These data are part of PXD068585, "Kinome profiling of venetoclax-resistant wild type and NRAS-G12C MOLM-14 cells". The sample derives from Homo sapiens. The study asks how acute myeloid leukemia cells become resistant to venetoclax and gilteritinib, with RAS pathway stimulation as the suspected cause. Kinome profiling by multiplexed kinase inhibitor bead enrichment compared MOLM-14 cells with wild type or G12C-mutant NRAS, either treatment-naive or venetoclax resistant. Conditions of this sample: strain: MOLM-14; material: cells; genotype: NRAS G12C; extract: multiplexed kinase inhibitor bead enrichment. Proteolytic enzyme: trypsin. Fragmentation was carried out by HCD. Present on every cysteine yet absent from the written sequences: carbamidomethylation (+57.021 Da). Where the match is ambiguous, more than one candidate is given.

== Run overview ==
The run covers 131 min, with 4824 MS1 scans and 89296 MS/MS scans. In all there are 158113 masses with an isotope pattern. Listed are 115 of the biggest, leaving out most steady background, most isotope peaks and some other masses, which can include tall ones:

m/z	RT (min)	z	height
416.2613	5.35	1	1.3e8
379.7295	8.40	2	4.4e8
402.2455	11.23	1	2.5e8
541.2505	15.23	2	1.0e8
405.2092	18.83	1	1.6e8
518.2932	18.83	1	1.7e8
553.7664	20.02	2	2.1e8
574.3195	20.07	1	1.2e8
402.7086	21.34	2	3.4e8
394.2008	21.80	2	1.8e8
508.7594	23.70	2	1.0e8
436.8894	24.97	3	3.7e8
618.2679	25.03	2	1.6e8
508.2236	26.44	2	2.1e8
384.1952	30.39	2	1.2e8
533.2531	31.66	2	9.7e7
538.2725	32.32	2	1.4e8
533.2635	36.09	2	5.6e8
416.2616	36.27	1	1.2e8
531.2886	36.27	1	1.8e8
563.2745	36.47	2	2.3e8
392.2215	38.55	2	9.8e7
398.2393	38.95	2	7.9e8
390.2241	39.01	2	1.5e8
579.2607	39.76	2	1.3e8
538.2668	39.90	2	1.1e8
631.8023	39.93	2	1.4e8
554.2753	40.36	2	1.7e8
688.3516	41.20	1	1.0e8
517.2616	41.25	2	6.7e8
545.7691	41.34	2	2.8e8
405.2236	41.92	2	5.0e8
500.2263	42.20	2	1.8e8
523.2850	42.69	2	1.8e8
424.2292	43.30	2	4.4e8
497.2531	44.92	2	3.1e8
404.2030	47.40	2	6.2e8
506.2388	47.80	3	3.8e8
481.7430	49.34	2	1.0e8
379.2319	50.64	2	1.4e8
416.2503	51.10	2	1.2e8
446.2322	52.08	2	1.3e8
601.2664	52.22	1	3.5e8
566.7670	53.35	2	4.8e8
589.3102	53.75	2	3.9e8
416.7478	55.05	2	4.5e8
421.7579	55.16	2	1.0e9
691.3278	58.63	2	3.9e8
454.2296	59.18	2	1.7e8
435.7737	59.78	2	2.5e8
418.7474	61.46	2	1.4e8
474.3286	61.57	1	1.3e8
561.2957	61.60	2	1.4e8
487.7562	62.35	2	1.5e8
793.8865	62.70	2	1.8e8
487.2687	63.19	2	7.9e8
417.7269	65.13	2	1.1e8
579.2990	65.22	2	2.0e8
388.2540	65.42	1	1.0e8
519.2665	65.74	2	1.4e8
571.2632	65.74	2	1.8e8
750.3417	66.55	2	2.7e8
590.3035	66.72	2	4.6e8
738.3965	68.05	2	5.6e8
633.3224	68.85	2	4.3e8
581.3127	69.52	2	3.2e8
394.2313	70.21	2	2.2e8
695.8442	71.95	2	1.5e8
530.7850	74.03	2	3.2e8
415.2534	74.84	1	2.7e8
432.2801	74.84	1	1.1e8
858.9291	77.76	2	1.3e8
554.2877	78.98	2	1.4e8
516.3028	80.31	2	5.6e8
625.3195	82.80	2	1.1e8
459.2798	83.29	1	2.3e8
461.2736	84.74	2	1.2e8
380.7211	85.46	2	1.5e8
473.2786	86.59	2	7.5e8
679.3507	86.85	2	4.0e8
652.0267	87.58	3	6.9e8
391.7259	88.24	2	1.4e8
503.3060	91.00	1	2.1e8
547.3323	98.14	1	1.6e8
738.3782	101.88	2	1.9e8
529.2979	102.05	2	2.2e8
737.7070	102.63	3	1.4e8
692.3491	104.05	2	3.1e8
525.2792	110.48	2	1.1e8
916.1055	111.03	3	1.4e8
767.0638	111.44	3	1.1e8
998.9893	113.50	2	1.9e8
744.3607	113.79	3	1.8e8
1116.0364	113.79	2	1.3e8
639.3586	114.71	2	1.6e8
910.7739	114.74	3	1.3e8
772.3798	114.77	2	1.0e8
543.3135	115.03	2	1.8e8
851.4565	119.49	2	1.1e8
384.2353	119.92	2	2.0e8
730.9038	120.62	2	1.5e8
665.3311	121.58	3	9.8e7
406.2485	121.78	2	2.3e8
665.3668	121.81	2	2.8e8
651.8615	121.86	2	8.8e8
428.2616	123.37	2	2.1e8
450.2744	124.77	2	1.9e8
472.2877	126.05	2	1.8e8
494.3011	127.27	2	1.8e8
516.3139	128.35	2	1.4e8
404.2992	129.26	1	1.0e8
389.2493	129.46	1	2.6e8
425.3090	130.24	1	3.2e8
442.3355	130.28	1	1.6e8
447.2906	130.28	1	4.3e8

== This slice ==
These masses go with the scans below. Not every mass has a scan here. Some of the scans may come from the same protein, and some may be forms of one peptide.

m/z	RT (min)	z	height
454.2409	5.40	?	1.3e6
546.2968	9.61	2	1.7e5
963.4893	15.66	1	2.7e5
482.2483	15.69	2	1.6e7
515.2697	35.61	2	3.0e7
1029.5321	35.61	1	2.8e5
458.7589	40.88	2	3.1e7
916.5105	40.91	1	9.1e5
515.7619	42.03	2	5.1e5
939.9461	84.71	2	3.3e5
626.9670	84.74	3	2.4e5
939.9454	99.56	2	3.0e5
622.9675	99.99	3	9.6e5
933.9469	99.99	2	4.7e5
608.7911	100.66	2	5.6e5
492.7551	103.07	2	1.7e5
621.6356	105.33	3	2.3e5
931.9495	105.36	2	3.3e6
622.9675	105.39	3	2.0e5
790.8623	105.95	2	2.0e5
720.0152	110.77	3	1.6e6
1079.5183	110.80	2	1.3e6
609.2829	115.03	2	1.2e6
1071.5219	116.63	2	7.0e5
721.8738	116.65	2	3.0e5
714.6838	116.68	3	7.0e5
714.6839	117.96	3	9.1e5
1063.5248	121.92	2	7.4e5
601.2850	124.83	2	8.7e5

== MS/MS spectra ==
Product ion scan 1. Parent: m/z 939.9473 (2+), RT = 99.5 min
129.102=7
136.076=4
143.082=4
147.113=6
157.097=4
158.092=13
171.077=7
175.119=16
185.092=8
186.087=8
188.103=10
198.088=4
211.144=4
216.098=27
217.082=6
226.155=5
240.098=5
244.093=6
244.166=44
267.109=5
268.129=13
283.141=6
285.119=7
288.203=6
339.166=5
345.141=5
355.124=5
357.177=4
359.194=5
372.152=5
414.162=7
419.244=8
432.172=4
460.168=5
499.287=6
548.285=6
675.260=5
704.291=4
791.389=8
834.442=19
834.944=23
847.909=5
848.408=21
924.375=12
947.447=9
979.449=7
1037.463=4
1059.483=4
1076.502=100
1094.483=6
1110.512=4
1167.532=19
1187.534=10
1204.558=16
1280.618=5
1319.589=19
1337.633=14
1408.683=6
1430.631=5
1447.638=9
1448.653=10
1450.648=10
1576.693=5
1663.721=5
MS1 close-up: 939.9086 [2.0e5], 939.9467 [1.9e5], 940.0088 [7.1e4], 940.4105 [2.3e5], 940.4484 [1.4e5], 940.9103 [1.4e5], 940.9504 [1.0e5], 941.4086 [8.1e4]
What each peak is:
- 147.113: y1 +K
- 244.166: y2 +P
- 359.194: y3 +D
- 947.447: y8
- 1110.512: y9 +Y
- 1167.532: y10 +G
- 1280.618: y11 +L
- 1337.633: y12 +G
- 1408.683: y13 +A
- 186.087: b2 +NA
- 283.141: b3 +P
- 1076.502: b12
- 129.102: y1-H2O
- 226.155: y2-H2O
- 1059.483: b12-NH3
- 158.092: a2
- 357.177: int APST
- 136.076: imm(Y)
Proposed peptide: NAPSTAGLGYGSW(+15.99)EIDPK (70%) or anything else (30%)
From: Tyrosine-protein kinase BTK (BTK, Q06187), if the peptide is right

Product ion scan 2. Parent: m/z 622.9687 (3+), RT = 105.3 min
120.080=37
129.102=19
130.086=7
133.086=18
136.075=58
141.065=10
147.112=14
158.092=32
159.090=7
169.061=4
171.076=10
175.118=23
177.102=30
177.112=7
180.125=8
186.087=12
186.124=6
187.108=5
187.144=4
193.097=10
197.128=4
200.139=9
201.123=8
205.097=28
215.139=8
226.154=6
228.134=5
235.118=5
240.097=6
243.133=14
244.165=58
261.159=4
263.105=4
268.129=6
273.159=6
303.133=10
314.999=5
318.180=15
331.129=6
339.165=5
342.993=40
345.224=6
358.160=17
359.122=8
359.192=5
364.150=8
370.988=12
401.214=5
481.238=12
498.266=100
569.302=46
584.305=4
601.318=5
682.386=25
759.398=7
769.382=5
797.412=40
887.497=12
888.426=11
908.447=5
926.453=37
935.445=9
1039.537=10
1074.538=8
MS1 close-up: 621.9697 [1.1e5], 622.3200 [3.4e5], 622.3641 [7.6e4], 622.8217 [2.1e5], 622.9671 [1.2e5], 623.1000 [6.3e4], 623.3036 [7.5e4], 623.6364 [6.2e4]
What each peak is:
- 147.112: y1 +K
- 244.165: y2 +P
- 359.192: y3 +D
- 601.318: y5 +EI
- 935.445: y8 +GSW(+3.99)
- 186.087: b2 +NA
- 769.382: b9
- 129.102: y1-H2O
- 130.086: y1-NH3
- 226.154: y2-H2O
- 169.061: b2-NH3
- 158.092: a2
- 228.134: int GLG
- 358.160: int EID
- 136.075: imm(Y)
- 159.090: imm(W)
Proposed peptide: NAPSTAGLGYGSW(+3.99)EIDPK (40%) or anything else (60%)
From: Tyrosine-protein kinase BTK (BTK, Q06187), if the peptide is right

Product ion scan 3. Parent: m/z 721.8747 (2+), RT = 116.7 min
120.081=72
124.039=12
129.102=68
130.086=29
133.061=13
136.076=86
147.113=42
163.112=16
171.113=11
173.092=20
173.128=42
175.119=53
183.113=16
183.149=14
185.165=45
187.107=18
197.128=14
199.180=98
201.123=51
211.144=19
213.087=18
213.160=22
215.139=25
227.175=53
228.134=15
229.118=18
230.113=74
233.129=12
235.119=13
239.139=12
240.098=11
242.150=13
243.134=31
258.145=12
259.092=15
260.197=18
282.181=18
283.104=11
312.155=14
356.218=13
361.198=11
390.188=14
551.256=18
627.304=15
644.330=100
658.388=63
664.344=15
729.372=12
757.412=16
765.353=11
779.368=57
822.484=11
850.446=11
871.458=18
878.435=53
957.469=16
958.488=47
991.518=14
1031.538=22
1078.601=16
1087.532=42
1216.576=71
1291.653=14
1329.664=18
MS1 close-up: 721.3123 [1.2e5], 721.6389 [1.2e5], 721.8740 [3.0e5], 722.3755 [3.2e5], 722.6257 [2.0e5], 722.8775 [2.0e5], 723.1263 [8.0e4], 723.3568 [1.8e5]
What each peak is:
- 175.119: y1 +R
- 361.198: y2 +W
- 644.330: y4 +PW
- 757.412: y5 +L
- 871.458: y6 +N
- 958.488: y7 +S
- 1087.532: y8 +E
- 1216.576: y9 +E
- 1329.664: y10 +L
- 227.175: b2 +IL
- 356.218: b3 +E
- 627.304: y4-NH3
- 199.180: a2
Proposed peptide: ILEESNLPWWR (99%)
From: Tyrosine-protein kinase BTK (BTK, Q06187)

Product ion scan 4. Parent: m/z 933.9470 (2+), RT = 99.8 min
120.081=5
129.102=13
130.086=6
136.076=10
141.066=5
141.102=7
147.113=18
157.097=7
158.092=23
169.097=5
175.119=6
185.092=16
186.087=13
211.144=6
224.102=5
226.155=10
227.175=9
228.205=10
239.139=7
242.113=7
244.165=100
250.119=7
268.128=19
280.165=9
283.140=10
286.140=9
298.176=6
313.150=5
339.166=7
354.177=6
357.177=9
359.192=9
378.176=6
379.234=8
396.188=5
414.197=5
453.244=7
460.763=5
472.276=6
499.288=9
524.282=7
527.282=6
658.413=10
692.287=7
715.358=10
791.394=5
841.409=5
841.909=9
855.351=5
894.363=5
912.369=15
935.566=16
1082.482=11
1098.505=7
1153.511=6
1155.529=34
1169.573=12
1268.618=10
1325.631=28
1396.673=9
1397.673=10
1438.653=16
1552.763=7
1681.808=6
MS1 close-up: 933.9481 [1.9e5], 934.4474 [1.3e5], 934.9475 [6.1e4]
What each peak is:
- 147.113: y1 +K
- 244.165: y2 +P
- 359.192: y3 +D
- 472.276: y4 +I
- 791.394: y6 +W(+3.99)E
- 1098.505: y9 +YGS
- 1155.529: y10 +G
- 1268.618: y11 +L
- 1325.631: y12 +G
- 1396.673: y13 +A
- 1681.808: y16 +PST
- 841.409: y16++
- 186.087: b2 +NA
- 283.140: b3 +P
- 129.102: y1-H2O
- 130.086: y1-NH3
- 226.155: y2-H2O
- 158.092: a2
- 141.102: int AP-CO
- 157.097: int PS-CO
- 169.097: int AP
- 185.092: int PS
- 268.128: int PST-H2O
- 286.140: int PST
- 357.177: int APST
- 414.197: int PSTAG
- 527.282: int PSTAGL
- 136.076: imm(Y)
- 841.909: y16++ isotope
- 1397.673: y13 isotope
Proposed peptide: NAPSTAGLGYGSW(+3.99)EIDPK (85%) or anything else (15%)
From: Tyrosine-protein kinase BTK (BTK, Q06187)

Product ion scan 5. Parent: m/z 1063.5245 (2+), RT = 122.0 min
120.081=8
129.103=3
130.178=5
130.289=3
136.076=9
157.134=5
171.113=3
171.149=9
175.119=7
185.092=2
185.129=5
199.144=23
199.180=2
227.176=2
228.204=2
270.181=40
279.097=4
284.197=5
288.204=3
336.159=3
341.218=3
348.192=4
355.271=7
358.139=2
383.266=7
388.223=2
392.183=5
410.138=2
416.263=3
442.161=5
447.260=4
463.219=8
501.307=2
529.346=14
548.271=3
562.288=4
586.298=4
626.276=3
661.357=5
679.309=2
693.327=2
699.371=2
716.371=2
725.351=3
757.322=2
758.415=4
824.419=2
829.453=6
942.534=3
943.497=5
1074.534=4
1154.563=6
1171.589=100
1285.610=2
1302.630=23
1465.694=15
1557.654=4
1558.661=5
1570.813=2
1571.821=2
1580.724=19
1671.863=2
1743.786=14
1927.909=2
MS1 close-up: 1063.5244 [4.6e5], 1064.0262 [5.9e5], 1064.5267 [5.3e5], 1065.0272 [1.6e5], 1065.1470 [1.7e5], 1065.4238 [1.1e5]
What each peak is:
- 175.119: y1 +R
- 288.204: y2 +L
- 416.263: y3 +Q
- 529.346: y4 +L
- 758.415: y6 +ND
- 829.453: y7 +A
- 943.497: y8 +N
- 1074.534: y9 +M
- 1171.589: y10 +P
- 586.298: y10++
- 1302.630: y11 +M
- 1465.694: y12 +Y
- 1580.724: y13 +D
- 1743.786: y14 +Y
- 1927.909: y16 +AL
- 199.144: b2 +VV
- 270.181: b3 +A
- 383.266: b4 +L
- 661.357: b6 +YD
- 824.419: b7 +Y
- 1154.563: y10-NH3
- 1285.610: y11-NH3
- 171.149: a2
- 355.271: a4
- 157.134: int AL-CO
- 171.113: int VA
- 185.129: int AL
- 279.097: int YD
- 284.197: int VAL
- 348.192: int ALY
- 392.183: int LYD
- 410.138: int DYM
- 442.161: int YDY
- 447.260: int VALY
- 463.219: int ALYD
- 136.076: imm(Y)
Proposed peptide: VVALYDYMPMNANDLQLR (99%)
From: Tyrosine-protein kinase BTK (BTK, Q06187)

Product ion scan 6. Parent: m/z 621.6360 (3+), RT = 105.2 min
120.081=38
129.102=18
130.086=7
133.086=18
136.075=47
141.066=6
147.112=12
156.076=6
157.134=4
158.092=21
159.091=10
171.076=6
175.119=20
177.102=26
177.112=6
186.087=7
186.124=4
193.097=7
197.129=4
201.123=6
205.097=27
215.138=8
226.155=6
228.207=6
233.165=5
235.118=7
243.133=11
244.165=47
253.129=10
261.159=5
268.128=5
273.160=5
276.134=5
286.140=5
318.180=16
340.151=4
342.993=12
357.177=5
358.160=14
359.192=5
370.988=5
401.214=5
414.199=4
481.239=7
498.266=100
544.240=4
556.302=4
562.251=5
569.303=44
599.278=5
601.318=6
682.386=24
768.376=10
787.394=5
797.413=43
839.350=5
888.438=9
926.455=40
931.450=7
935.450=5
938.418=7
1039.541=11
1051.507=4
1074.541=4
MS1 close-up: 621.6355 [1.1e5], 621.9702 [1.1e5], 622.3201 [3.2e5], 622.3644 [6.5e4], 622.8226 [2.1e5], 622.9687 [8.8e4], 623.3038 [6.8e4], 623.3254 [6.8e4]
Against scan 4, this peptide measures about 3.99 Da lighter. The peaks in common include that scan's b2, y1, y2 and y3. Shifted by that mass: that scan's y6 to 787.394.
What each peak is:
- 147.112: y1 +K
- 244.165: y2 +P
- 359.192: y3 +D
- 601.318: y5 +EI
- 787.394: y6 +W
- 931.450: y8 +GS
- 186.087: b2 +NA
- 599.278: b7
- 129.102: y1-H2O
- 130.086: y1-NH3
- 226.155: y2-H2O
- 158.092: a2
- 268.128: int PST-H2O
- 286.140: int PST
- 340.151: int EID-H2O
- 357.177: int APST
- 358.160: int EID
- 414.199: int PSTAG
- 544.240: int WEID
- 136.075: imm(Y)
- 159.091: imm(W)
Proposed peptide: NAPSTAGLGYGSWEIDPK (90%)
From: Tyrosine-protein kinase BTK (BTK, Q06187)
Likely interfering peptide: GFLEDLAPPER/2 at m/z 622.32, with y1 175.119, b2 205.097, b3 318.180, y3 401.214, y4 498.266, b5 562.251, y5 569.303, y6 682.386, y7 797.413, y8 926.455, y9 1039.541

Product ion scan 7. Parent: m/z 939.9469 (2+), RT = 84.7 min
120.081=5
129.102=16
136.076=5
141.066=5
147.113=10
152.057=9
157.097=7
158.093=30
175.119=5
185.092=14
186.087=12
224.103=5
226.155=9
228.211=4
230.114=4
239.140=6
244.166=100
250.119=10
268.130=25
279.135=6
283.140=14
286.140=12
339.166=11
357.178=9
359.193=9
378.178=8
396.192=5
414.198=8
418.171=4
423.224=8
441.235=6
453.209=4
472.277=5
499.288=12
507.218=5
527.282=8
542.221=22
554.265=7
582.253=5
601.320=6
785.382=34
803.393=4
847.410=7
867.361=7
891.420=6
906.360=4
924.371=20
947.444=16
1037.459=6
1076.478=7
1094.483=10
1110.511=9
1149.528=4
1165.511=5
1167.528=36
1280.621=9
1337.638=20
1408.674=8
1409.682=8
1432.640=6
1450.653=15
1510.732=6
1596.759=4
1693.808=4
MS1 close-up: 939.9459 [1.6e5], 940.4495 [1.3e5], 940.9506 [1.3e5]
Against scan 6, this peptide measures about 15.99 Da heavier. The peaks in common include that scan's b2, y1, y2, y3 and y5. Shifted by that mass: scan 6's y6 to 803.393, y8 to 947.444.
What each peak is:
- 147.113: y1 +K
- 244.166: y2 +P
- 359.193: y3 +D
- 472.277: y4 +I
- 601.320: y5 +E
- 803.393: y6 +W(+15.99)
- 947.444: y8 +GS
- 1110.511: y9 +Y
- 1167.528: y10 +G
- 1280.621: y11 +L
- 1337.638: y12 +G
- 1408.674: y13 +A
- 1596.759: y15 +ST
- 1693.808: y16 +P
- 847.410: y16++
- 186.087: b2 +NA
- 283.140: b3 +P
- 129.102: y1-H2O
- 226.155: y2-H2O
- 785.382: y6-H2O
- 1149.528: y10-H2O
- 453.209: b5-H2O
- 582.253: b7-NH3
- 158.093: a2
- 157.097: int PS-CO
- 185.092: int PS
- 230.114: int TAG
- 268.130: int PST-H2O
- 286.140: int PST
- 357.178: int APST
- 414.198: int PSTAG
- 527.282: int PSTAGL
- 136.076: imm(Y)
- 1409.682: y13 isotope
Proposed peptide: NAPSTAGLGYGSW(+15.99)EIDPK (90%)
From: Tyrosine-protein kinase BTK (BTK, Q06187)

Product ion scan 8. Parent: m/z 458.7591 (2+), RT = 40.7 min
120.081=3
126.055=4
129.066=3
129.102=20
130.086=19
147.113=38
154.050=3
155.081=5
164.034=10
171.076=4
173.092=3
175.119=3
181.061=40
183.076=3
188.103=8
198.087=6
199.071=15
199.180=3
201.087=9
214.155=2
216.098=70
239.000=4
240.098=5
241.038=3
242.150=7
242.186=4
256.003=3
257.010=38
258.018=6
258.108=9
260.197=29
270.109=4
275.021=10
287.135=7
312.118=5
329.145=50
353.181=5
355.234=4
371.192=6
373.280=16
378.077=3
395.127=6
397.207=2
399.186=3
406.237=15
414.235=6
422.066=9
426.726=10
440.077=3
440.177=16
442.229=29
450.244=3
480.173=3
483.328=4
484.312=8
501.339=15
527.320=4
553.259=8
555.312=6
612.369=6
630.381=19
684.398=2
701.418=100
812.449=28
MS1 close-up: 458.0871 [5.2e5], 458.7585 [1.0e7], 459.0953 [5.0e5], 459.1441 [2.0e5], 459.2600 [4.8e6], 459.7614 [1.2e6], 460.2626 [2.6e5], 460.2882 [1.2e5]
What each peak is:
- 147.113: y1 +K
- 260.197: y2 +L
- 373.280: y3 +L
- 501.339: y4 +Q
- 630.381: y5 +E
- 701.418: y6 +A
- 216.098: b2 +SQ
- 287.135: b3 +A
- 129.102: y1-H2O
- 130.086: y1-NH3
- 242.186: y2-H2O
- 483.328: y4-H2O
- 484.312: y4-NH3
- 612.369: y5-H2O
- 684.398: y6-NH3
- 812.449: y7-NH3
- 406.237: y7-H2O++
- 198.087: b2-H2O
- 199.071: b2-NH3
- 270.109: b3-NH3
- 188.103: a2
- 450.244: prec-NH3++
- 173.092: int AE-CO
- 183.076: int AE-H2O
- 201.087: int AE
- 214.155: int QL-CO
- 240.098: int EQ-H2O
- 242.150: int QL
- 258.108: int EQ
- 329.145: int QAE
- 353.181: int EQL-H2O
- 355.234: int QLL
- 371.192: int EQL
- 442.229: int AEQL
Proposed peptide: SQAEQLLK (99%)
From: Tyrosine-protein kinase BTK (BTK, Q06187)

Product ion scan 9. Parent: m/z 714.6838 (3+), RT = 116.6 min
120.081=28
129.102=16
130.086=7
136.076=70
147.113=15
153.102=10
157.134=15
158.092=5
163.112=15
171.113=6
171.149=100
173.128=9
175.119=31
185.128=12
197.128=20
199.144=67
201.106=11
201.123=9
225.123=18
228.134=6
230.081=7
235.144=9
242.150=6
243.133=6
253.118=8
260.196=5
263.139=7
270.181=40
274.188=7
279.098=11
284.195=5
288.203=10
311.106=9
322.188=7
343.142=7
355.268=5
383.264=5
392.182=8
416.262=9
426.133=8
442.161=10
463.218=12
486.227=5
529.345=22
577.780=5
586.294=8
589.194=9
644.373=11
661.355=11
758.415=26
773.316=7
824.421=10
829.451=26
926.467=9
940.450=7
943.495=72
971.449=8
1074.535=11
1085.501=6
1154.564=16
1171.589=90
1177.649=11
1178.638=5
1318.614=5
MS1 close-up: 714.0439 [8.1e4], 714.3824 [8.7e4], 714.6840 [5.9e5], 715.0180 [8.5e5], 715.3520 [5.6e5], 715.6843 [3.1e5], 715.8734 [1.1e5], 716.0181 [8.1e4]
Compared with scan 5, the neutral mass is about 16.00 Da heavier. Recurring here: scan 5's y3, y4, y6, y7, y8, y9, y10 and y10++. Shifted by that mass: that scan's y11 to 1318.614.
What each peak is:
- 175.119: y1 +R
- 288.203: y2 +L
- 416.262: y3 +Q
- 529.345: y4 +L
- 644.373: y5 +D
- 758.415: y6 +N
- 829.451: y7 +A
- 943.495: y8 +N
- 1074.535: y9 +M
- 1171.589: y10 +P
- 586.294: y10++
- 1318.614: y11 +M(+15.99)
- 199.144: b2 +VV
- 270.181: b3 +A
- 383.264: b4 +L
- 661.355: b6 +YD
- 824.421: b7 +Y
- 971.449: b8 +M(+15.99)
- 158.092: y1-NH3
- 926.467: y8-NH3
- 1154.564: y10-NH3
- 577.780: y10-NH3++
- 171.149: a2
- 355.268: a4
- 157.134: int AL-CO
- 171.113: int VA
- 185.128: int AL
- 242.150: int LQ
- 279.098: int YD
- 284.195: int VAL
- 311.106: int YM(+15.99)
- 343.142: int PMN
- 392.182: int LYD
- 426.133: int DYM(+15.99)
- 442.161: int YDY
- 463.218: int ALYD
- 589.194: int YDYM(+15.99)
- 136.076: imm(Y)
Proposed peptide: VVALYDYM(+15.99)PMNANDLQLR (99%)
From: Tyrosine-protein kinase BTK (BTK, Q06187)

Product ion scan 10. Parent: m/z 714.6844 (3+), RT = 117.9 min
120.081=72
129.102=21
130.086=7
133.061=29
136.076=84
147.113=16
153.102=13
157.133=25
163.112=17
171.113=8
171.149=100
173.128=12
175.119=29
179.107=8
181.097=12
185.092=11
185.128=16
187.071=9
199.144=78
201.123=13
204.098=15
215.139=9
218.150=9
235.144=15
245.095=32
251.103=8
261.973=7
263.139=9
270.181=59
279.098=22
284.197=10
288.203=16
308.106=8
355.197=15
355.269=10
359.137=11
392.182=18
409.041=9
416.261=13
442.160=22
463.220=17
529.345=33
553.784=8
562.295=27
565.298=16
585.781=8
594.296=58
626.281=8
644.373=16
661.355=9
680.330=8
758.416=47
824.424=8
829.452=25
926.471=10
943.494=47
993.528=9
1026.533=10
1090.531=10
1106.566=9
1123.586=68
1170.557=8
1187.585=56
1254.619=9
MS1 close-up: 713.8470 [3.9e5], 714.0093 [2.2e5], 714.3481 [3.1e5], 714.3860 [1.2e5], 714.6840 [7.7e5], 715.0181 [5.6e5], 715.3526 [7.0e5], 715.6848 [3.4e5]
Same precursor as scan 9. A modification may sit on another residue here, which would move the fragments between the two sites. Recurring here: that scan's y1, y2, y3, y4, y5, y6, y7 and y8.
What each peak is:
- 175.119: y1 +R
- 288.203: y2 +L
- 416.261: y3 +Q
- 529.345: y4 +L
- 644.373: y5 +D
- 758.416: y6 +N
- 829.452: y7 +A
- 943.494: y8 +N
- 1090.531: y9 +M(+15.99)
- 1187.585: y10 +P
- 594.296: y10++
- 199.144: b2 +VV
- 270.181: b3 +A
- 661.355: b6 +LYD
- 824.424: b7 +Y
- 926.471: y8-NH3
- 1026.533: y9-CH4SO
- 1123.586: y10-CH4SO
- 1170.557: y10-NH3
- 562.295: y10-CH4SO++
- 585.781: y10-NH3++
- 1254.619: y11-CH4SO
- 171.149: a2
- 157.133: int AL-CO
- 171.113: int VA
- 185.128: int AL
- 245.095: int PM(+15.99)
- 251.103: int YD-CO
- 279.098: int YD
- 284.197: int VAL
- 359.137: int PM(+15.99)N
- 392.182: int LYD
- 442.160: int YDY
- 463.220: int ALYD
- 136.076: imm(Y)
Proposed peptide: VVALYDYMPM(+15.99)NANDLQLR (99%)
From: Tyrosine-protein kinase BTK (BTK, Q06187)

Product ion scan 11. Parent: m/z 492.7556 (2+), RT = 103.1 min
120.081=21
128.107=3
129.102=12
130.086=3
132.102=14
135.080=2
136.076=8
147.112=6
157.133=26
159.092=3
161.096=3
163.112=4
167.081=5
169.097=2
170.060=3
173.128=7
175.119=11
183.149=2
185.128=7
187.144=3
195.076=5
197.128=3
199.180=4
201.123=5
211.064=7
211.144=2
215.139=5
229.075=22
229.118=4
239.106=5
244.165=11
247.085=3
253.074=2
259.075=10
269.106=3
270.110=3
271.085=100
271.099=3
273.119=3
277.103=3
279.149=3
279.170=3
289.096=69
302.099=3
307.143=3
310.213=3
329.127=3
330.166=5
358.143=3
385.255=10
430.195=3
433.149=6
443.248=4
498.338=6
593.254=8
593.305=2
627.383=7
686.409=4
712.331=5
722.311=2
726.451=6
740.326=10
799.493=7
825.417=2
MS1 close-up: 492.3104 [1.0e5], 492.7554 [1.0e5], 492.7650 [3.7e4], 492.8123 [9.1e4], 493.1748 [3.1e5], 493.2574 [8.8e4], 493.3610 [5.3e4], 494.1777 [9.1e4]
What each peak is:
- 132.102: y1 +L
- 430.195: b4
- 593.254: b5 +Y
- 740.326: b6 +F
- 169.097: b2-NH3
- 722.311: b6-H2O
- 712.331: a6
- 120.081: imm(F)
- 136.076: imm(Y)
Proposed peptide: KGDEYFIL (65%) or anything else (35%)
From: Tyrosine-protein kinase BTK (BTK, Q06187), if the peptide is right

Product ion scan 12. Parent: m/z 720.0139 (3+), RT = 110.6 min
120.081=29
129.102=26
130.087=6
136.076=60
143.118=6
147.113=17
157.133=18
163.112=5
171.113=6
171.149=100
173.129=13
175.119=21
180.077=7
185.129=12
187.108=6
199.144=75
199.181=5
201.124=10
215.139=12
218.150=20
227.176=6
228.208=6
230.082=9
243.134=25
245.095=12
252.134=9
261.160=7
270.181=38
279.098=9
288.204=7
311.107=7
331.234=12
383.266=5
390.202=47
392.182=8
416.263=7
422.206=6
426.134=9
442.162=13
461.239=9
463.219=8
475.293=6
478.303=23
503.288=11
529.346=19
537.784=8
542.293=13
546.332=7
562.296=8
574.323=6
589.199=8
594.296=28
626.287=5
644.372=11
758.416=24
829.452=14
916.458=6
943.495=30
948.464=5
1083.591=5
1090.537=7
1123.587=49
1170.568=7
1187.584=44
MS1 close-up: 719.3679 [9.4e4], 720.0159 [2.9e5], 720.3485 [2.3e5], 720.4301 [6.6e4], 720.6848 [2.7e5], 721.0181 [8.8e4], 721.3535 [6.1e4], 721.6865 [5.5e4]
Compared with scan 10, the neutral mass is about 15.99 Da heavier. Shared peaks include that scan's y4, y5, y6, y7, y8, y9, y10 and y10++.
What each peak is:
- 175.119: y1 +R
- 288.204: y2 +L
- 416.263: y3 +Q
- 529.346: y4 +L
- 644.372: y5 +D
- 758.416: y6 +N
- 829.452: y7 +A
- 943.495: y8 +N
- 1090.537: y9 +M(+15.99)
- 1187.584: y10 +P
- 594.296: y10++
- 199.144: b2 +VV
- 270.181: b3 +A
- 383.266: b4 +L
- 546.332: b5 +Y
- 1123.587: y10-CH4SO
- 1170.568: y10-NH3
- 562.296: y10-CH4SO++
- 171.149: a2
- 143.118: int VA-CO
- 157.133: int AL-CO
- 171.113: int VA
- 185.129: int AL
- 245.095: int M(+15.99)P
- 279.098: int YD
- 311.107: int YM(+15.99)
- 392.182: int LYD
- 426.134: int DYM(+15.99)
- 442.162: int YDY
- 463.219: int ALYD
- 589.199: int YDYM(+15.99)
- 136.076: imm(Y)
Proposed peptide: VVALYDYM(+15.99)PM(+15.99)NANDLQLR (99%)
From: Tyrosine-protein kinase BTK (BTK, Q06187)

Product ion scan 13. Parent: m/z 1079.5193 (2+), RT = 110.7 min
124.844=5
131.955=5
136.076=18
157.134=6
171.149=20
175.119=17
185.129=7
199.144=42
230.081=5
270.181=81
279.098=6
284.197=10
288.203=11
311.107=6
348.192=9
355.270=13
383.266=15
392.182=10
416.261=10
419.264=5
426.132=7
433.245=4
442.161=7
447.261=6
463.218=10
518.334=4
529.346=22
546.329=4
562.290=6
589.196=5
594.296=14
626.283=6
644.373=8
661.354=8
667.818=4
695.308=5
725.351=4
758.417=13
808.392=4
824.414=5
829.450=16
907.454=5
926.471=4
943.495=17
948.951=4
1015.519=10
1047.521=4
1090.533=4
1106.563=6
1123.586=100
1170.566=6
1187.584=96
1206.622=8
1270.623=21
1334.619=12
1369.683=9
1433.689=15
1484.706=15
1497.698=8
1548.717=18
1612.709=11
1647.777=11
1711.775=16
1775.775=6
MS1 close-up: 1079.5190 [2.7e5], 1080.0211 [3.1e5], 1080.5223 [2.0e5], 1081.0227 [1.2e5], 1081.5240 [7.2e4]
Same neutral mass as scan 12, in a different charge state and at about the same time. The peaks in common include that scan's y4, y5, y6, y7, y8, y9, y10 and y10++.
What each peak is:
- 175.119: y1 +R
- 288.203: y2 +L
- 416.261: y3 +Q
- 529.346: y4 +L
- 644.373: y5 +D
- 758.417: y6 +N
- 829.450: y7 +A
- 943.495: y8 +N
- 1090.533: y9 +M(+15.99)
- 1187.584: y10 +P
- 594.296: y10++
- 1334.619: y11 +M(+15.99)
- 667.818: y11++
- 1612.709: y13 +DY
- 1775.775: y14 +Y
- 199.144: b2 +VV
- 270.181: b3 +A
- 383.266: b4 +L
- 546.329: b5 +Y
- 661.354: b6 +D
- 824.414: b7 +Y
- 926.471: y8-NH3
- 1123.586: y10-CH4SO
- 1170.566: y10-NH3
- 1270.623: y11-CH4SO
- 1433.689: y12-CH4SO
- 1548.717: y13-CH4SO
- 1711.775: y14-CH4SO
- 907.454: b8-CH4SO
- 171.149: a2
- 355.270: a4
- 518.334: a5
- 1047.521: prec-CH4SO++
- 157.134: int AL-CO
- 185.129: int AL
- 279.098: int YD
- 284.197: int VAL
- 311.107: int YM(+15.99)
- 348.192: int ALY
- 392.182: int LYD
- 426.132: int DYM(+15.99)
- 442.161: int YDY
- 447.261: int VALY
- 463.218: int ALYD
- 589.196: int YDYM(+15.99)
- 136.076: imm(Y)
Proposed peptide: VVALYDYM(+15.99)PM(+15.99)NANDLQLR (99%)
From: Tyrosine-protein kinase BTK (BTK, Q06187)

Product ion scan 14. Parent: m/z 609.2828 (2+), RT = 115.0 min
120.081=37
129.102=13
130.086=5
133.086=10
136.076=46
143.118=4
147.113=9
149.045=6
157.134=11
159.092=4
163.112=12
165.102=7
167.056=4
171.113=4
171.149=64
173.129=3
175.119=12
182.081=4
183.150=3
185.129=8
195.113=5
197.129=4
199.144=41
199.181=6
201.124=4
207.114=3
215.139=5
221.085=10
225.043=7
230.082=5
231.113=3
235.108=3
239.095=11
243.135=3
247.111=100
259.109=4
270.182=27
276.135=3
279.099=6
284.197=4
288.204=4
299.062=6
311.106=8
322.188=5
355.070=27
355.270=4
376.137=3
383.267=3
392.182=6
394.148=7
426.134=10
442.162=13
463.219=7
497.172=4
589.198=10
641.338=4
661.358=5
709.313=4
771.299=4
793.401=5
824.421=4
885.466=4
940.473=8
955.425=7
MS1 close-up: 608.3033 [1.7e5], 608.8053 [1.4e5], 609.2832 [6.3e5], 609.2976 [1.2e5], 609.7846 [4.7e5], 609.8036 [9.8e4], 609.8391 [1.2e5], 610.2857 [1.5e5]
Against scan 9, the neutral mass is about 924.48 Da lighter. Recurring here: that scan's b2, b3, b4, b6 and b7. Shifted by that mass: scan 9's y10 to 247.111 (y2 here).
What each peak is:
- 247.111: y2 +PM
- 394.148: y3 +M(+15.99)
- 199.144: b2 +VV
- 270.182: b3 +A
- 383.267: b4 +L
- 661.358: b6 +YD
- 824.421: b7 +Y
- 376.137: y3-H2O
- 771.299: y6-CH4SO
- 955.425: y8-CH4SO
- 171.149: a2
- 355.270: a4
- 143.118: int VA-CO
- 157.134: int AL-CO
- 171.113: int VA
- 185.129: int AL
- 279.099: int YD
- 284.197: int VAL
- 311.106: int YM(+15.99)
- 392.182: int LYD
- 426.134: int DYM(+15.99)
- 442.162: int YDY
- 463.219: int ALYD
- 589.198: int YDYM(+15.99)
- 136.076: imm(Y)
Proposed peptide: VVALYDYM(+15.99)PM (99%)
From: Tyrosine-protein kinase BTK (BTK, Q06187)

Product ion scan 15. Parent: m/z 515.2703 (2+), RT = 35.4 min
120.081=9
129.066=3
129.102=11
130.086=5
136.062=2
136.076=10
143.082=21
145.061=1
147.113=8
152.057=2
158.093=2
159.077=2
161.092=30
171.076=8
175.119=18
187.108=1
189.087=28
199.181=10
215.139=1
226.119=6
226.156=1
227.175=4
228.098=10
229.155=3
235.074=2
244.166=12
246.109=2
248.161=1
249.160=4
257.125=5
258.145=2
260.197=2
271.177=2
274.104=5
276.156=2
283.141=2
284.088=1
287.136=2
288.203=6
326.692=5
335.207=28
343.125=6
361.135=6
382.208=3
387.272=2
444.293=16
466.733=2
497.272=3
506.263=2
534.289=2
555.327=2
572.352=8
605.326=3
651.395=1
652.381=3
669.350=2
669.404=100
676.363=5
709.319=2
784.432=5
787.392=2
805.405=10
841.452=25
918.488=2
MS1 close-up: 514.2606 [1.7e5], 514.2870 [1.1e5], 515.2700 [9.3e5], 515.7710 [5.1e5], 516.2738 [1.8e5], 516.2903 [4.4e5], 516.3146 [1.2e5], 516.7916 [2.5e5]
What each peak is:
- 175.119: y1 +R
- 288.203: y2 +I
- 387.272: y3 +V
- 444.293: y4 +G
- 572.352: y5 +Q
- 669.404: y6 +P
- 335.207: y6++
- 784.432: y7 +D
- 841.452: y8 +G
- 189.087: b2 +ST
- 246.109: b3 +G
- 361.135: b4 +D
- 158.093: y1-NH3
- 271.177: y2-NH3
- 555.327: y5-NH3
- 652.381: y6-NH3
- 326.692: y6-NH3++
- 171.076: b2-H2O
- 228.098: b3-H2O
- 343.125: b4-H2O
- 161.092: a2
- 506.263: prec-H2O++
- 159.077: int TG
- 226.119: int PQ
- 274.104: int TGD
- 283.141: int PQG
- 382.208: int PQGV
Proposed peptide: STGDPQGVIR (99%)
From: Tyrosine-protein kinase BTK (BTK, Q06187)

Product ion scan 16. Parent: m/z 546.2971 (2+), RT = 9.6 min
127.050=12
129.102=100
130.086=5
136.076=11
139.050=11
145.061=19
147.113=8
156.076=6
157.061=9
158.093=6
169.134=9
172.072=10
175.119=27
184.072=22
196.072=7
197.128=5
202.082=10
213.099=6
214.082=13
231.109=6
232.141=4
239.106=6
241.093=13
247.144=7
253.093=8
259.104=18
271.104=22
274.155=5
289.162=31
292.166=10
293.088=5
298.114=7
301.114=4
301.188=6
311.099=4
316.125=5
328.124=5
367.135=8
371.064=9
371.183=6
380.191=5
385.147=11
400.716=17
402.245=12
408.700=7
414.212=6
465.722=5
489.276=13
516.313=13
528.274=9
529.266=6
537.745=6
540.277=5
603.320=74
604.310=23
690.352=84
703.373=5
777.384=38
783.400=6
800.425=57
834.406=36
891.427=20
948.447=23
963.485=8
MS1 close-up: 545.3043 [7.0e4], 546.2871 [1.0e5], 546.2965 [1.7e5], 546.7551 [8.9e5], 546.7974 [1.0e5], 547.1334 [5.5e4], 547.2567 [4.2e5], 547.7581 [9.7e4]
What each peak is:
- 147.113: y1 +K
- 604.310: y5
- 800.425: y7 +PV
- 400.716: y7++
- 963.485: y8 +Y
- 292.166: b2 +KY
- 703.373: b6
- 129.102: y1-H2O
- 130.086: y1-NH3
- 783.400: y7-NH3
- 274.155: b2-H2O
- 136.076: imm(Y)
Proposed peptide: KYPVSQQNK (99%)
From: Tyrosine-protein kinase BTK (BTK, Q06187)

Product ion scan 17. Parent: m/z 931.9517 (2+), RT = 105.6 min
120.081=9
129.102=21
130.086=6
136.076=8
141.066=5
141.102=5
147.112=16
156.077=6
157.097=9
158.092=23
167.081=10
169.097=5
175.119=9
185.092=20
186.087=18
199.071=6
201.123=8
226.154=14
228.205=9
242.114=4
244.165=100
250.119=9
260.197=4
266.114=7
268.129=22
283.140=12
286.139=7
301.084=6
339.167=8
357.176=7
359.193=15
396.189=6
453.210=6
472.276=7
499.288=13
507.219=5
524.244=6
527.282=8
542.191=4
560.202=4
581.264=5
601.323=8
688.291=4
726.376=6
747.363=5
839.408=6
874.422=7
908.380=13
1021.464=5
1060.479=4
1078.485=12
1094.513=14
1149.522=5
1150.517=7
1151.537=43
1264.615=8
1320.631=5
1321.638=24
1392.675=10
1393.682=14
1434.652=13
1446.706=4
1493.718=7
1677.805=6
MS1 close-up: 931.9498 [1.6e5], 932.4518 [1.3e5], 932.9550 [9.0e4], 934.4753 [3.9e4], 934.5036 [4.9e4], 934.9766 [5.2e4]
Same neutral mass as scan 6, at another charge and at about the same time. Recurring here: that scan's b2, y1, y2, y3 and y5.
What each peak is:
- 147.112: y1 +K
- 244.165: y2 +P
- 359.193: y3 +D
- 472.276: y4 +I
- 601.323: y5 +E
- 874.422: y7 +SW
- 1094.513: y9 +YG
- 1151.537: y10 +G
- 1264.615: y11 +L
- 1321.638: y12 +G
- 1392.675: y13 +A
- 1493.718: y14 +T
- 747.363: y14++
- 1677.805: y16 +PS
- 839.408: y16++
- 186.087: b2 +NA
- 283.140: b3 +P
- 129.102: y1-H2O
- 130.086: y1-NH3
- 226.154: y2-H2O
- 266.114: b3-NH3
- 453.210: b5-H2O
- 524.244: b6-H2O
- 581.264: b7-H2O
- 158.092: a2
- 141.102: int AP-CO
- 157.097: int PS-CO
- 167.081: int PS-H2O
- 169.097: int AP
- 185.092: int PS
- 268.129: int PST-H2O
- 286.139: int PST
- 357.176: int APST
- 527.282: int PSTAGL
- 136.076: imm(Y)
- 1393.682: y13 isotope
Proposed peptide: NAPSTAGLGYGSWEIDPK (99%)
From: Tyrosine-protein kinase BTK (BTK, Q06187)

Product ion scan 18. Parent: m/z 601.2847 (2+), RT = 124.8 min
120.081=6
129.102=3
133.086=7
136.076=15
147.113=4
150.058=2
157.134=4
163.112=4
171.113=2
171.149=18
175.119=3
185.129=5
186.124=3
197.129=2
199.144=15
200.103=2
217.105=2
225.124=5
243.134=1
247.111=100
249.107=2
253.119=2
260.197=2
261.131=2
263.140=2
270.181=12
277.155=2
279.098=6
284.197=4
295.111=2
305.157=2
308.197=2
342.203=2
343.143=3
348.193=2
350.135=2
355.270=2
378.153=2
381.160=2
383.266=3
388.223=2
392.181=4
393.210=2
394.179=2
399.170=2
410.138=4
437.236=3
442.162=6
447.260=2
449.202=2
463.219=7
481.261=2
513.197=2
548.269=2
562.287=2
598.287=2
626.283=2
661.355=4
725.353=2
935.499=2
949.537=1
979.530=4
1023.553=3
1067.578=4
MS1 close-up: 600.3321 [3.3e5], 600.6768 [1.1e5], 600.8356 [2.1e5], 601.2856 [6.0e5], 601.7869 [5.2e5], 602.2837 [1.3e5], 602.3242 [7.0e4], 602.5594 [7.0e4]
Compared with scan 14, this peptide measures about 16.00 Da lighter. Shared peaks include that scan's b2, b3, b4, b6 and y2. Moved by the same mass: that scan's y3 to 378.153.
What each peak is:
- 150.058: y1 +M
- 247.111: y2 +P
- 378.153: y3 +M
- 199.144: b2 +VV
- 270.181: b3 +A
- 383.266: b4 +L
- 661.355: b6 +YD
- 171.149: a2
- 355.270: a4
- 157.134: int AL-CO
- 171.113: int VA
- 185.129: int AL
- 277.155: int LY
- 279.098: int YD
- 284.197: int VAL
- 295.111: int YM
- 348.193: int ALY
- 392.181: int LYD
- 410.138: int DYM
- 442.162: int YDY
- 447.260: int VALY
- 463.219: int ALYD
- 136.076: imm(Y)
Proposed peptide: VVALYDYMPM (99%)
From: Tyrosine-protein kinase BTK (BTK, Q06187)

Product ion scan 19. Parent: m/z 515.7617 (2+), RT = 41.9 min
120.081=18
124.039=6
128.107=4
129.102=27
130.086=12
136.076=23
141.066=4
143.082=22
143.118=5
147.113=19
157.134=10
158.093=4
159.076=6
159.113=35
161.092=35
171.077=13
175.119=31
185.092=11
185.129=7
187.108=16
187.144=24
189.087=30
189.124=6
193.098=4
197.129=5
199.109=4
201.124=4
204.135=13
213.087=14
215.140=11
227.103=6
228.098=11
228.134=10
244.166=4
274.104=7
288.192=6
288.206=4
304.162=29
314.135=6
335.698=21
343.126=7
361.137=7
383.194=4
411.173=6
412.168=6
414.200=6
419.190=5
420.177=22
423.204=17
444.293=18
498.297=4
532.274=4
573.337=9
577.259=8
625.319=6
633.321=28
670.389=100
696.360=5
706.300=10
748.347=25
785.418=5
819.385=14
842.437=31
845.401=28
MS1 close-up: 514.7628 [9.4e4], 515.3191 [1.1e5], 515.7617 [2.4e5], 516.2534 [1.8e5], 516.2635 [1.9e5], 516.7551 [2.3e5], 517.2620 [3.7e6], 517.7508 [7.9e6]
Compared with scan 15, the neutral mass is about 0.98 Da heavier. Shared peaks include that scan's b2, b4, y1, y2 and y4. Moved by the same mass, divided by the ion's charge: scan 15's y5 to 573.337, y6 to 670.389, y6++ to 335.698, y7 to 785.418, y8 to 842.437.
What each peak is:
- 175.119: y1 +R
- 288.206: y2 +I
- 444.293: y4 +GV
- 573.337: y5 +Q(+0.98)
- 670.389: y6 +P
- 335.698: y6++
- 785.418: y7 +D
- 842.437: y8 +G
- 189.087: b2 +ST
- 361.137: b4 +GD
- 158.093: y1-NH3
- 171.077: b2-H2O
- 228.098: b3-H2O
- 343.126: b4-H2O
- 161.092: a2
- 274.104: int TGD
- 383.194: int PQ(+0.98)GV
Proposed peptide: STGDPQ(+0.98)GVIR (99%)
From: Tyrosine-protein kinase BTK (BTK, Q06187)

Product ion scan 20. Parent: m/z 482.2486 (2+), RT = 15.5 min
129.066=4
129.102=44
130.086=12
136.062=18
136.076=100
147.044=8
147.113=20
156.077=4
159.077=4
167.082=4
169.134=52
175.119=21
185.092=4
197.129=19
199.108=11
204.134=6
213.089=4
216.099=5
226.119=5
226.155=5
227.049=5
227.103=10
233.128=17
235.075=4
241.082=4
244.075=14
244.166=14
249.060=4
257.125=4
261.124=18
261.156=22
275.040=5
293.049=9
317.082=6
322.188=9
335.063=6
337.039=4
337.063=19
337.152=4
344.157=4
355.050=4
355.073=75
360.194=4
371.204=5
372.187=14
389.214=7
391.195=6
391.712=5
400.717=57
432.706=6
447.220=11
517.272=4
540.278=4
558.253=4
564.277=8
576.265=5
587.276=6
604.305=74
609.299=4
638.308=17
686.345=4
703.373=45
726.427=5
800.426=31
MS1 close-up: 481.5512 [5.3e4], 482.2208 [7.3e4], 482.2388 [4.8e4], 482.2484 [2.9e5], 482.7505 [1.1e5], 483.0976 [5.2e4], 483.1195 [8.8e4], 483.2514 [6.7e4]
Relative to scan 16, this peptide measures about 128.10 Da lighter. Shared peaks include that scan's y1, y5, y7 and y7++.
What each peak is:
- 147.113: y1 +K
- 261.156: y2 +N
- 389.214: y3 +Q
- 517.272: y4 +Q
- 604.305: y5 +S
- 703.373: y6 +V
- 800.426: y7 +P
- 400.717: y7++
- 261.124: b2 +YP
- 360.194: b3 +V
- 447.220: b4 +S
- 129.102: y1-H2O
- 130.086: y1-NH3
- 371.204: y3-H2O
- 372.187: y3-NH3
- 587.276: y5-NH3
- 686.345: y6-NH3
- 391.712: y7-H2O++
- 558.253: b5-NH3
- 233.128: a2
- 169.134: int PV-CO
- 197.129: int PV
- 216.099: int SQ
- 257.125: int QQ
- 344.157: int SQQ
- 540.278: int PVSQQ
- 136.076: imm(Y)
Proposed peptide: YPVSQQNK (99%)
From: Tyrosine-protein kinase BTK (BTK, Q06187)

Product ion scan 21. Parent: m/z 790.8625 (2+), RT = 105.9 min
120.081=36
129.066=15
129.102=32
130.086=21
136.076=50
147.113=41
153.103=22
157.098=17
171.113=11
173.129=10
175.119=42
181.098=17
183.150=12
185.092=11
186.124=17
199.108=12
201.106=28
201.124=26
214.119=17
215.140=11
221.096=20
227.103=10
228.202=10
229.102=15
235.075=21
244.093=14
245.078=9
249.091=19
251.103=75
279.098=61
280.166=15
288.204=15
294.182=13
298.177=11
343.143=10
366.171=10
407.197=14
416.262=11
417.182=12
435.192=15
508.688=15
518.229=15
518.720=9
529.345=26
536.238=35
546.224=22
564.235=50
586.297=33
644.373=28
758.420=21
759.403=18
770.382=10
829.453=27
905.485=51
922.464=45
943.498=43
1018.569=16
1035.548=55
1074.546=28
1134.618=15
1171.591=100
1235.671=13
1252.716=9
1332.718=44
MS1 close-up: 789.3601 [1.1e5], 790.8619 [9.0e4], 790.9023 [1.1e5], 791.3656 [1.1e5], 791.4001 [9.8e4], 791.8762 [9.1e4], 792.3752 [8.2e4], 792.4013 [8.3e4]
Compared with scan 5, the neutral mass is about 545.32 Da lighter. Shared peaks include that scan's y3, y4, y6, y7, y8, y9, y10 and y10++. Shifted by that mass: scan 5's b7 to 279.098 (b2 here).
What each peak is:
- 175.119: y1 +R
- 288.204: y2 +L
- 416.262: y3 +Q
- 529.345: y4 +L
- 644.373: y5 +D
- 758.420: y6 +N
- 829.453: y7 +A
- 943.498: y8 +N
- 1074.546: y9 +M
- 1171.591: y10 +P
- 586.297: y10++
- 279.098: b2 +DY
- 251.103: a2
- 343.143: int PMN
- 136.076: imm(Y)
Proposed peptide: DYMPMNANDLQLR (99%)
From: Tyrosine-protein kinase BTK (BTK, Q06187)

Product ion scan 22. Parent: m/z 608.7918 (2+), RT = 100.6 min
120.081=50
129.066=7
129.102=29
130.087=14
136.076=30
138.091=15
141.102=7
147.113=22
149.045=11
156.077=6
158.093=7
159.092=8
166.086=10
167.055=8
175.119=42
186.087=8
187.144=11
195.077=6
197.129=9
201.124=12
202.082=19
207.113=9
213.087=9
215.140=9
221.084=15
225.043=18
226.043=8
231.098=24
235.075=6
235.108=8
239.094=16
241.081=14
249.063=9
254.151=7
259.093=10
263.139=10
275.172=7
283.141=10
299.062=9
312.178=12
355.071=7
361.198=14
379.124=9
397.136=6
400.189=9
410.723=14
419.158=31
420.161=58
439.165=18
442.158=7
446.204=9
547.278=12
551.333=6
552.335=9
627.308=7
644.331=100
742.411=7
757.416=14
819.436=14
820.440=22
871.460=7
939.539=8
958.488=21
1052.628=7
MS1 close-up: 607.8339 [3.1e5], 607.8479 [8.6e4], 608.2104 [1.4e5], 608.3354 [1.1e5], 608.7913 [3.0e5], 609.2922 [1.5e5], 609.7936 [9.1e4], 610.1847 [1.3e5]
Compared with scan 3, this peptide measures about 226.17 Da lighter. Shared peaks include that scan's y1, y2, y4, y5, y6 and y7.
What each peak is:
- 175.119: y1 +R
- 361.198: y2 +W
- 547.278: y3 +W
- 644.331: y4 +P
- 757.416: y5 +L
- 871.460: y6 +N
- 958.488: y7 +S
- 259.093: b2 +EE
- 158.093: y1-NH3
- 627.308: y4-NH3
- 241.081: b2-H2O
- 442.158: b4-H2O
- 231.098: a2
- 159.092: imm(W)
Proposed peptide: EESNLPWWR (99%)
From: Tyrosine-protein kinase BTK (BTK, Q06187)

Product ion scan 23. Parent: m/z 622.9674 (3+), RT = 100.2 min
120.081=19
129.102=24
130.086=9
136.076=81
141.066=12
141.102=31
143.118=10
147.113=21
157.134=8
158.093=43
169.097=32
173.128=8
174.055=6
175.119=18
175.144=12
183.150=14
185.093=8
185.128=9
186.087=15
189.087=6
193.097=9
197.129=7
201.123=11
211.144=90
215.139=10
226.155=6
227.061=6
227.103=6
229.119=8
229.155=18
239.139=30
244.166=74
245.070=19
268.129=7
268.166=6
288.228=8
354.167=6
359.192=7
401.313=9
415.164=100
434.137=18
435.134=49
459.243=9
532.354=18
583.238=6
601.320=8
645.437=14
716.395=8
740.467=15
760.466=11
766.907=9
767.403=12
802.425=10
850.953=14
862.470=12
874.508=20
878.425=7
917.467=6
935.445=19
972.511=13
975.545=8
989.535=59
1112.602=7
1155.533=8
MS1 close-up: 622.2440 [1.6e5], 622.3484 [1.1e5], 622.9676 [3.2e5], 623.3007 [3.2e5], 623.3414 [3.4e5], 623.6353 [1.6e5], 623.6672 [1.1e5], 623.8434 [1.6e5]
What each peak is:
- 147.113: y1 +K
- 244.166: y2 +P
- 359.192: y3 +D
- 601.320: y5 +EI
- 878.425: y7 +SW(+3.99)
- 935.445: y8 +G
- 1155.533: y10 +GY
- 186.087: b2 +NA
- 129.102: y1-H2O
- 130.086: y1-NH3
- 226.155: y2-H2O
- 158.093: a2
- 136.076: imm(Y)
Proposed peptide: NAPSTAGLGYGSW(+3.99)EIDPK (40%) or anything else (60%)
From: Tyrosine-protein kinase BTK (BTK, Q06187), if the peptide is right

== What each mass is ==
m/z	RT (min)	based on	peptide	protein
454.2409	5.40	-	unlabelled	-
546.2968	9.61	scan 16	KYPVSQQNK	BTK
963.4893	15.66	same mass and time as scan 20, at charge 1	YPVSQQNK	BTK
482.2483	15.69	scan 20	YPVSQQNK	BTK
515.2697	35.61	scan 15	STGDPQGVIR	BTK
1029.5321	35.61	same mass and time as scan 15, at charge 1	STGDPQGVIR	BTK
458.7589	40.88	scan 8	SQAEQLLK	BTK
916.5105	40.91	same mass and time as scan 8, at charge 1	SQAEQLLK	BTK
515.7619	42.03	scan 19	STGDPQ(+0.98)GVIR	BTK
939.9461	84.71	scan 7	NAPSTAGLGYGSW(+15.99)EIDPK	BTK
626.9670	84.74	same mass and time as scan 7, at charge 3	NAPSTAGLGYGSW(+15.99)EIDPK	BTK
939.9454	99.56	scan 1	NAPSTAGLGYGSW(+15.99)EIDPK (uncertain)	BTK, if the peptide is right
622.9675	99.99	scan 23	NAPSTAGLGYGSW(+3.99)EIDPK (only a guess)	BTK, if the peptide is right
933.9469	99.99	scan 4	NAPSTAGLGYGSW(+3.99)EIDPK	BTK
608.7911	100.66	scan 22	EESNLPWWR	BTK
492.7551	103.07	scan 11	KGDEYFIL (uncertain)	BTK, if the peptide is right
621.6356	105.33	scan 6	NAPSTAGLGYGSWEIDPK	BTK
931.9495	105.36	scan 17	NAPSTAGLGYGSWEIDPK	BTK
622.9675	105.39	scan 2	NAPSTAGLGYGSW(+3.99)EIDPK (only a guess)	BTK, if the peptide is right
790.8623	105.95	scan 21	DYMPMNANDLQLR	BTK
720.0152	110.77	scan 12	VVALYDYM(+15.99)PM(+15.99)NANDLQLR	BTK
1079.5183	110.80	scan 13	VVALYDYM(+15.99)PM(+15.99)NANDLQLR	BTK
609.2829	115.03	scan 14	VVALYDYM(+15.99)PM	BTK
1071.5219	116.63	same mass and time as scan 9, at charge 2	VVALYDYM(+15.99)PMNANDLQLR	BTK
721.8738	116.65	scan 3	ILEESNLPWWR	BTK
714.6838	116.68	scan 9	VVALYDYM(+15.99)PMNANDLQLR	BTK
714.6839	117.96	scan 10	VVALYDYMPM(+15.99)NANDLQLR	BTK
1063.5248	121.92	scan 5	VVALYDYMPMNANDLQLR	BTK
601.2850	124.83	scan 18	VVALYDYMPM	BTK

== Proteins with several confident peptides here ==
- Scans 3, 4, 5, 6, 7, 8, 9, 10, 12, 13, 14, 15, 16, 17, 18, 19, 20, 21 and 22: 10 peptides of Tyrosine-protein kinase BTK (BTK, Q06187). These scans cover residues 219-236, 243-253, 289-296, 323-332 and 374-400 of its 659 residues. Scans 1, 2, 11 and 23 may belong here too.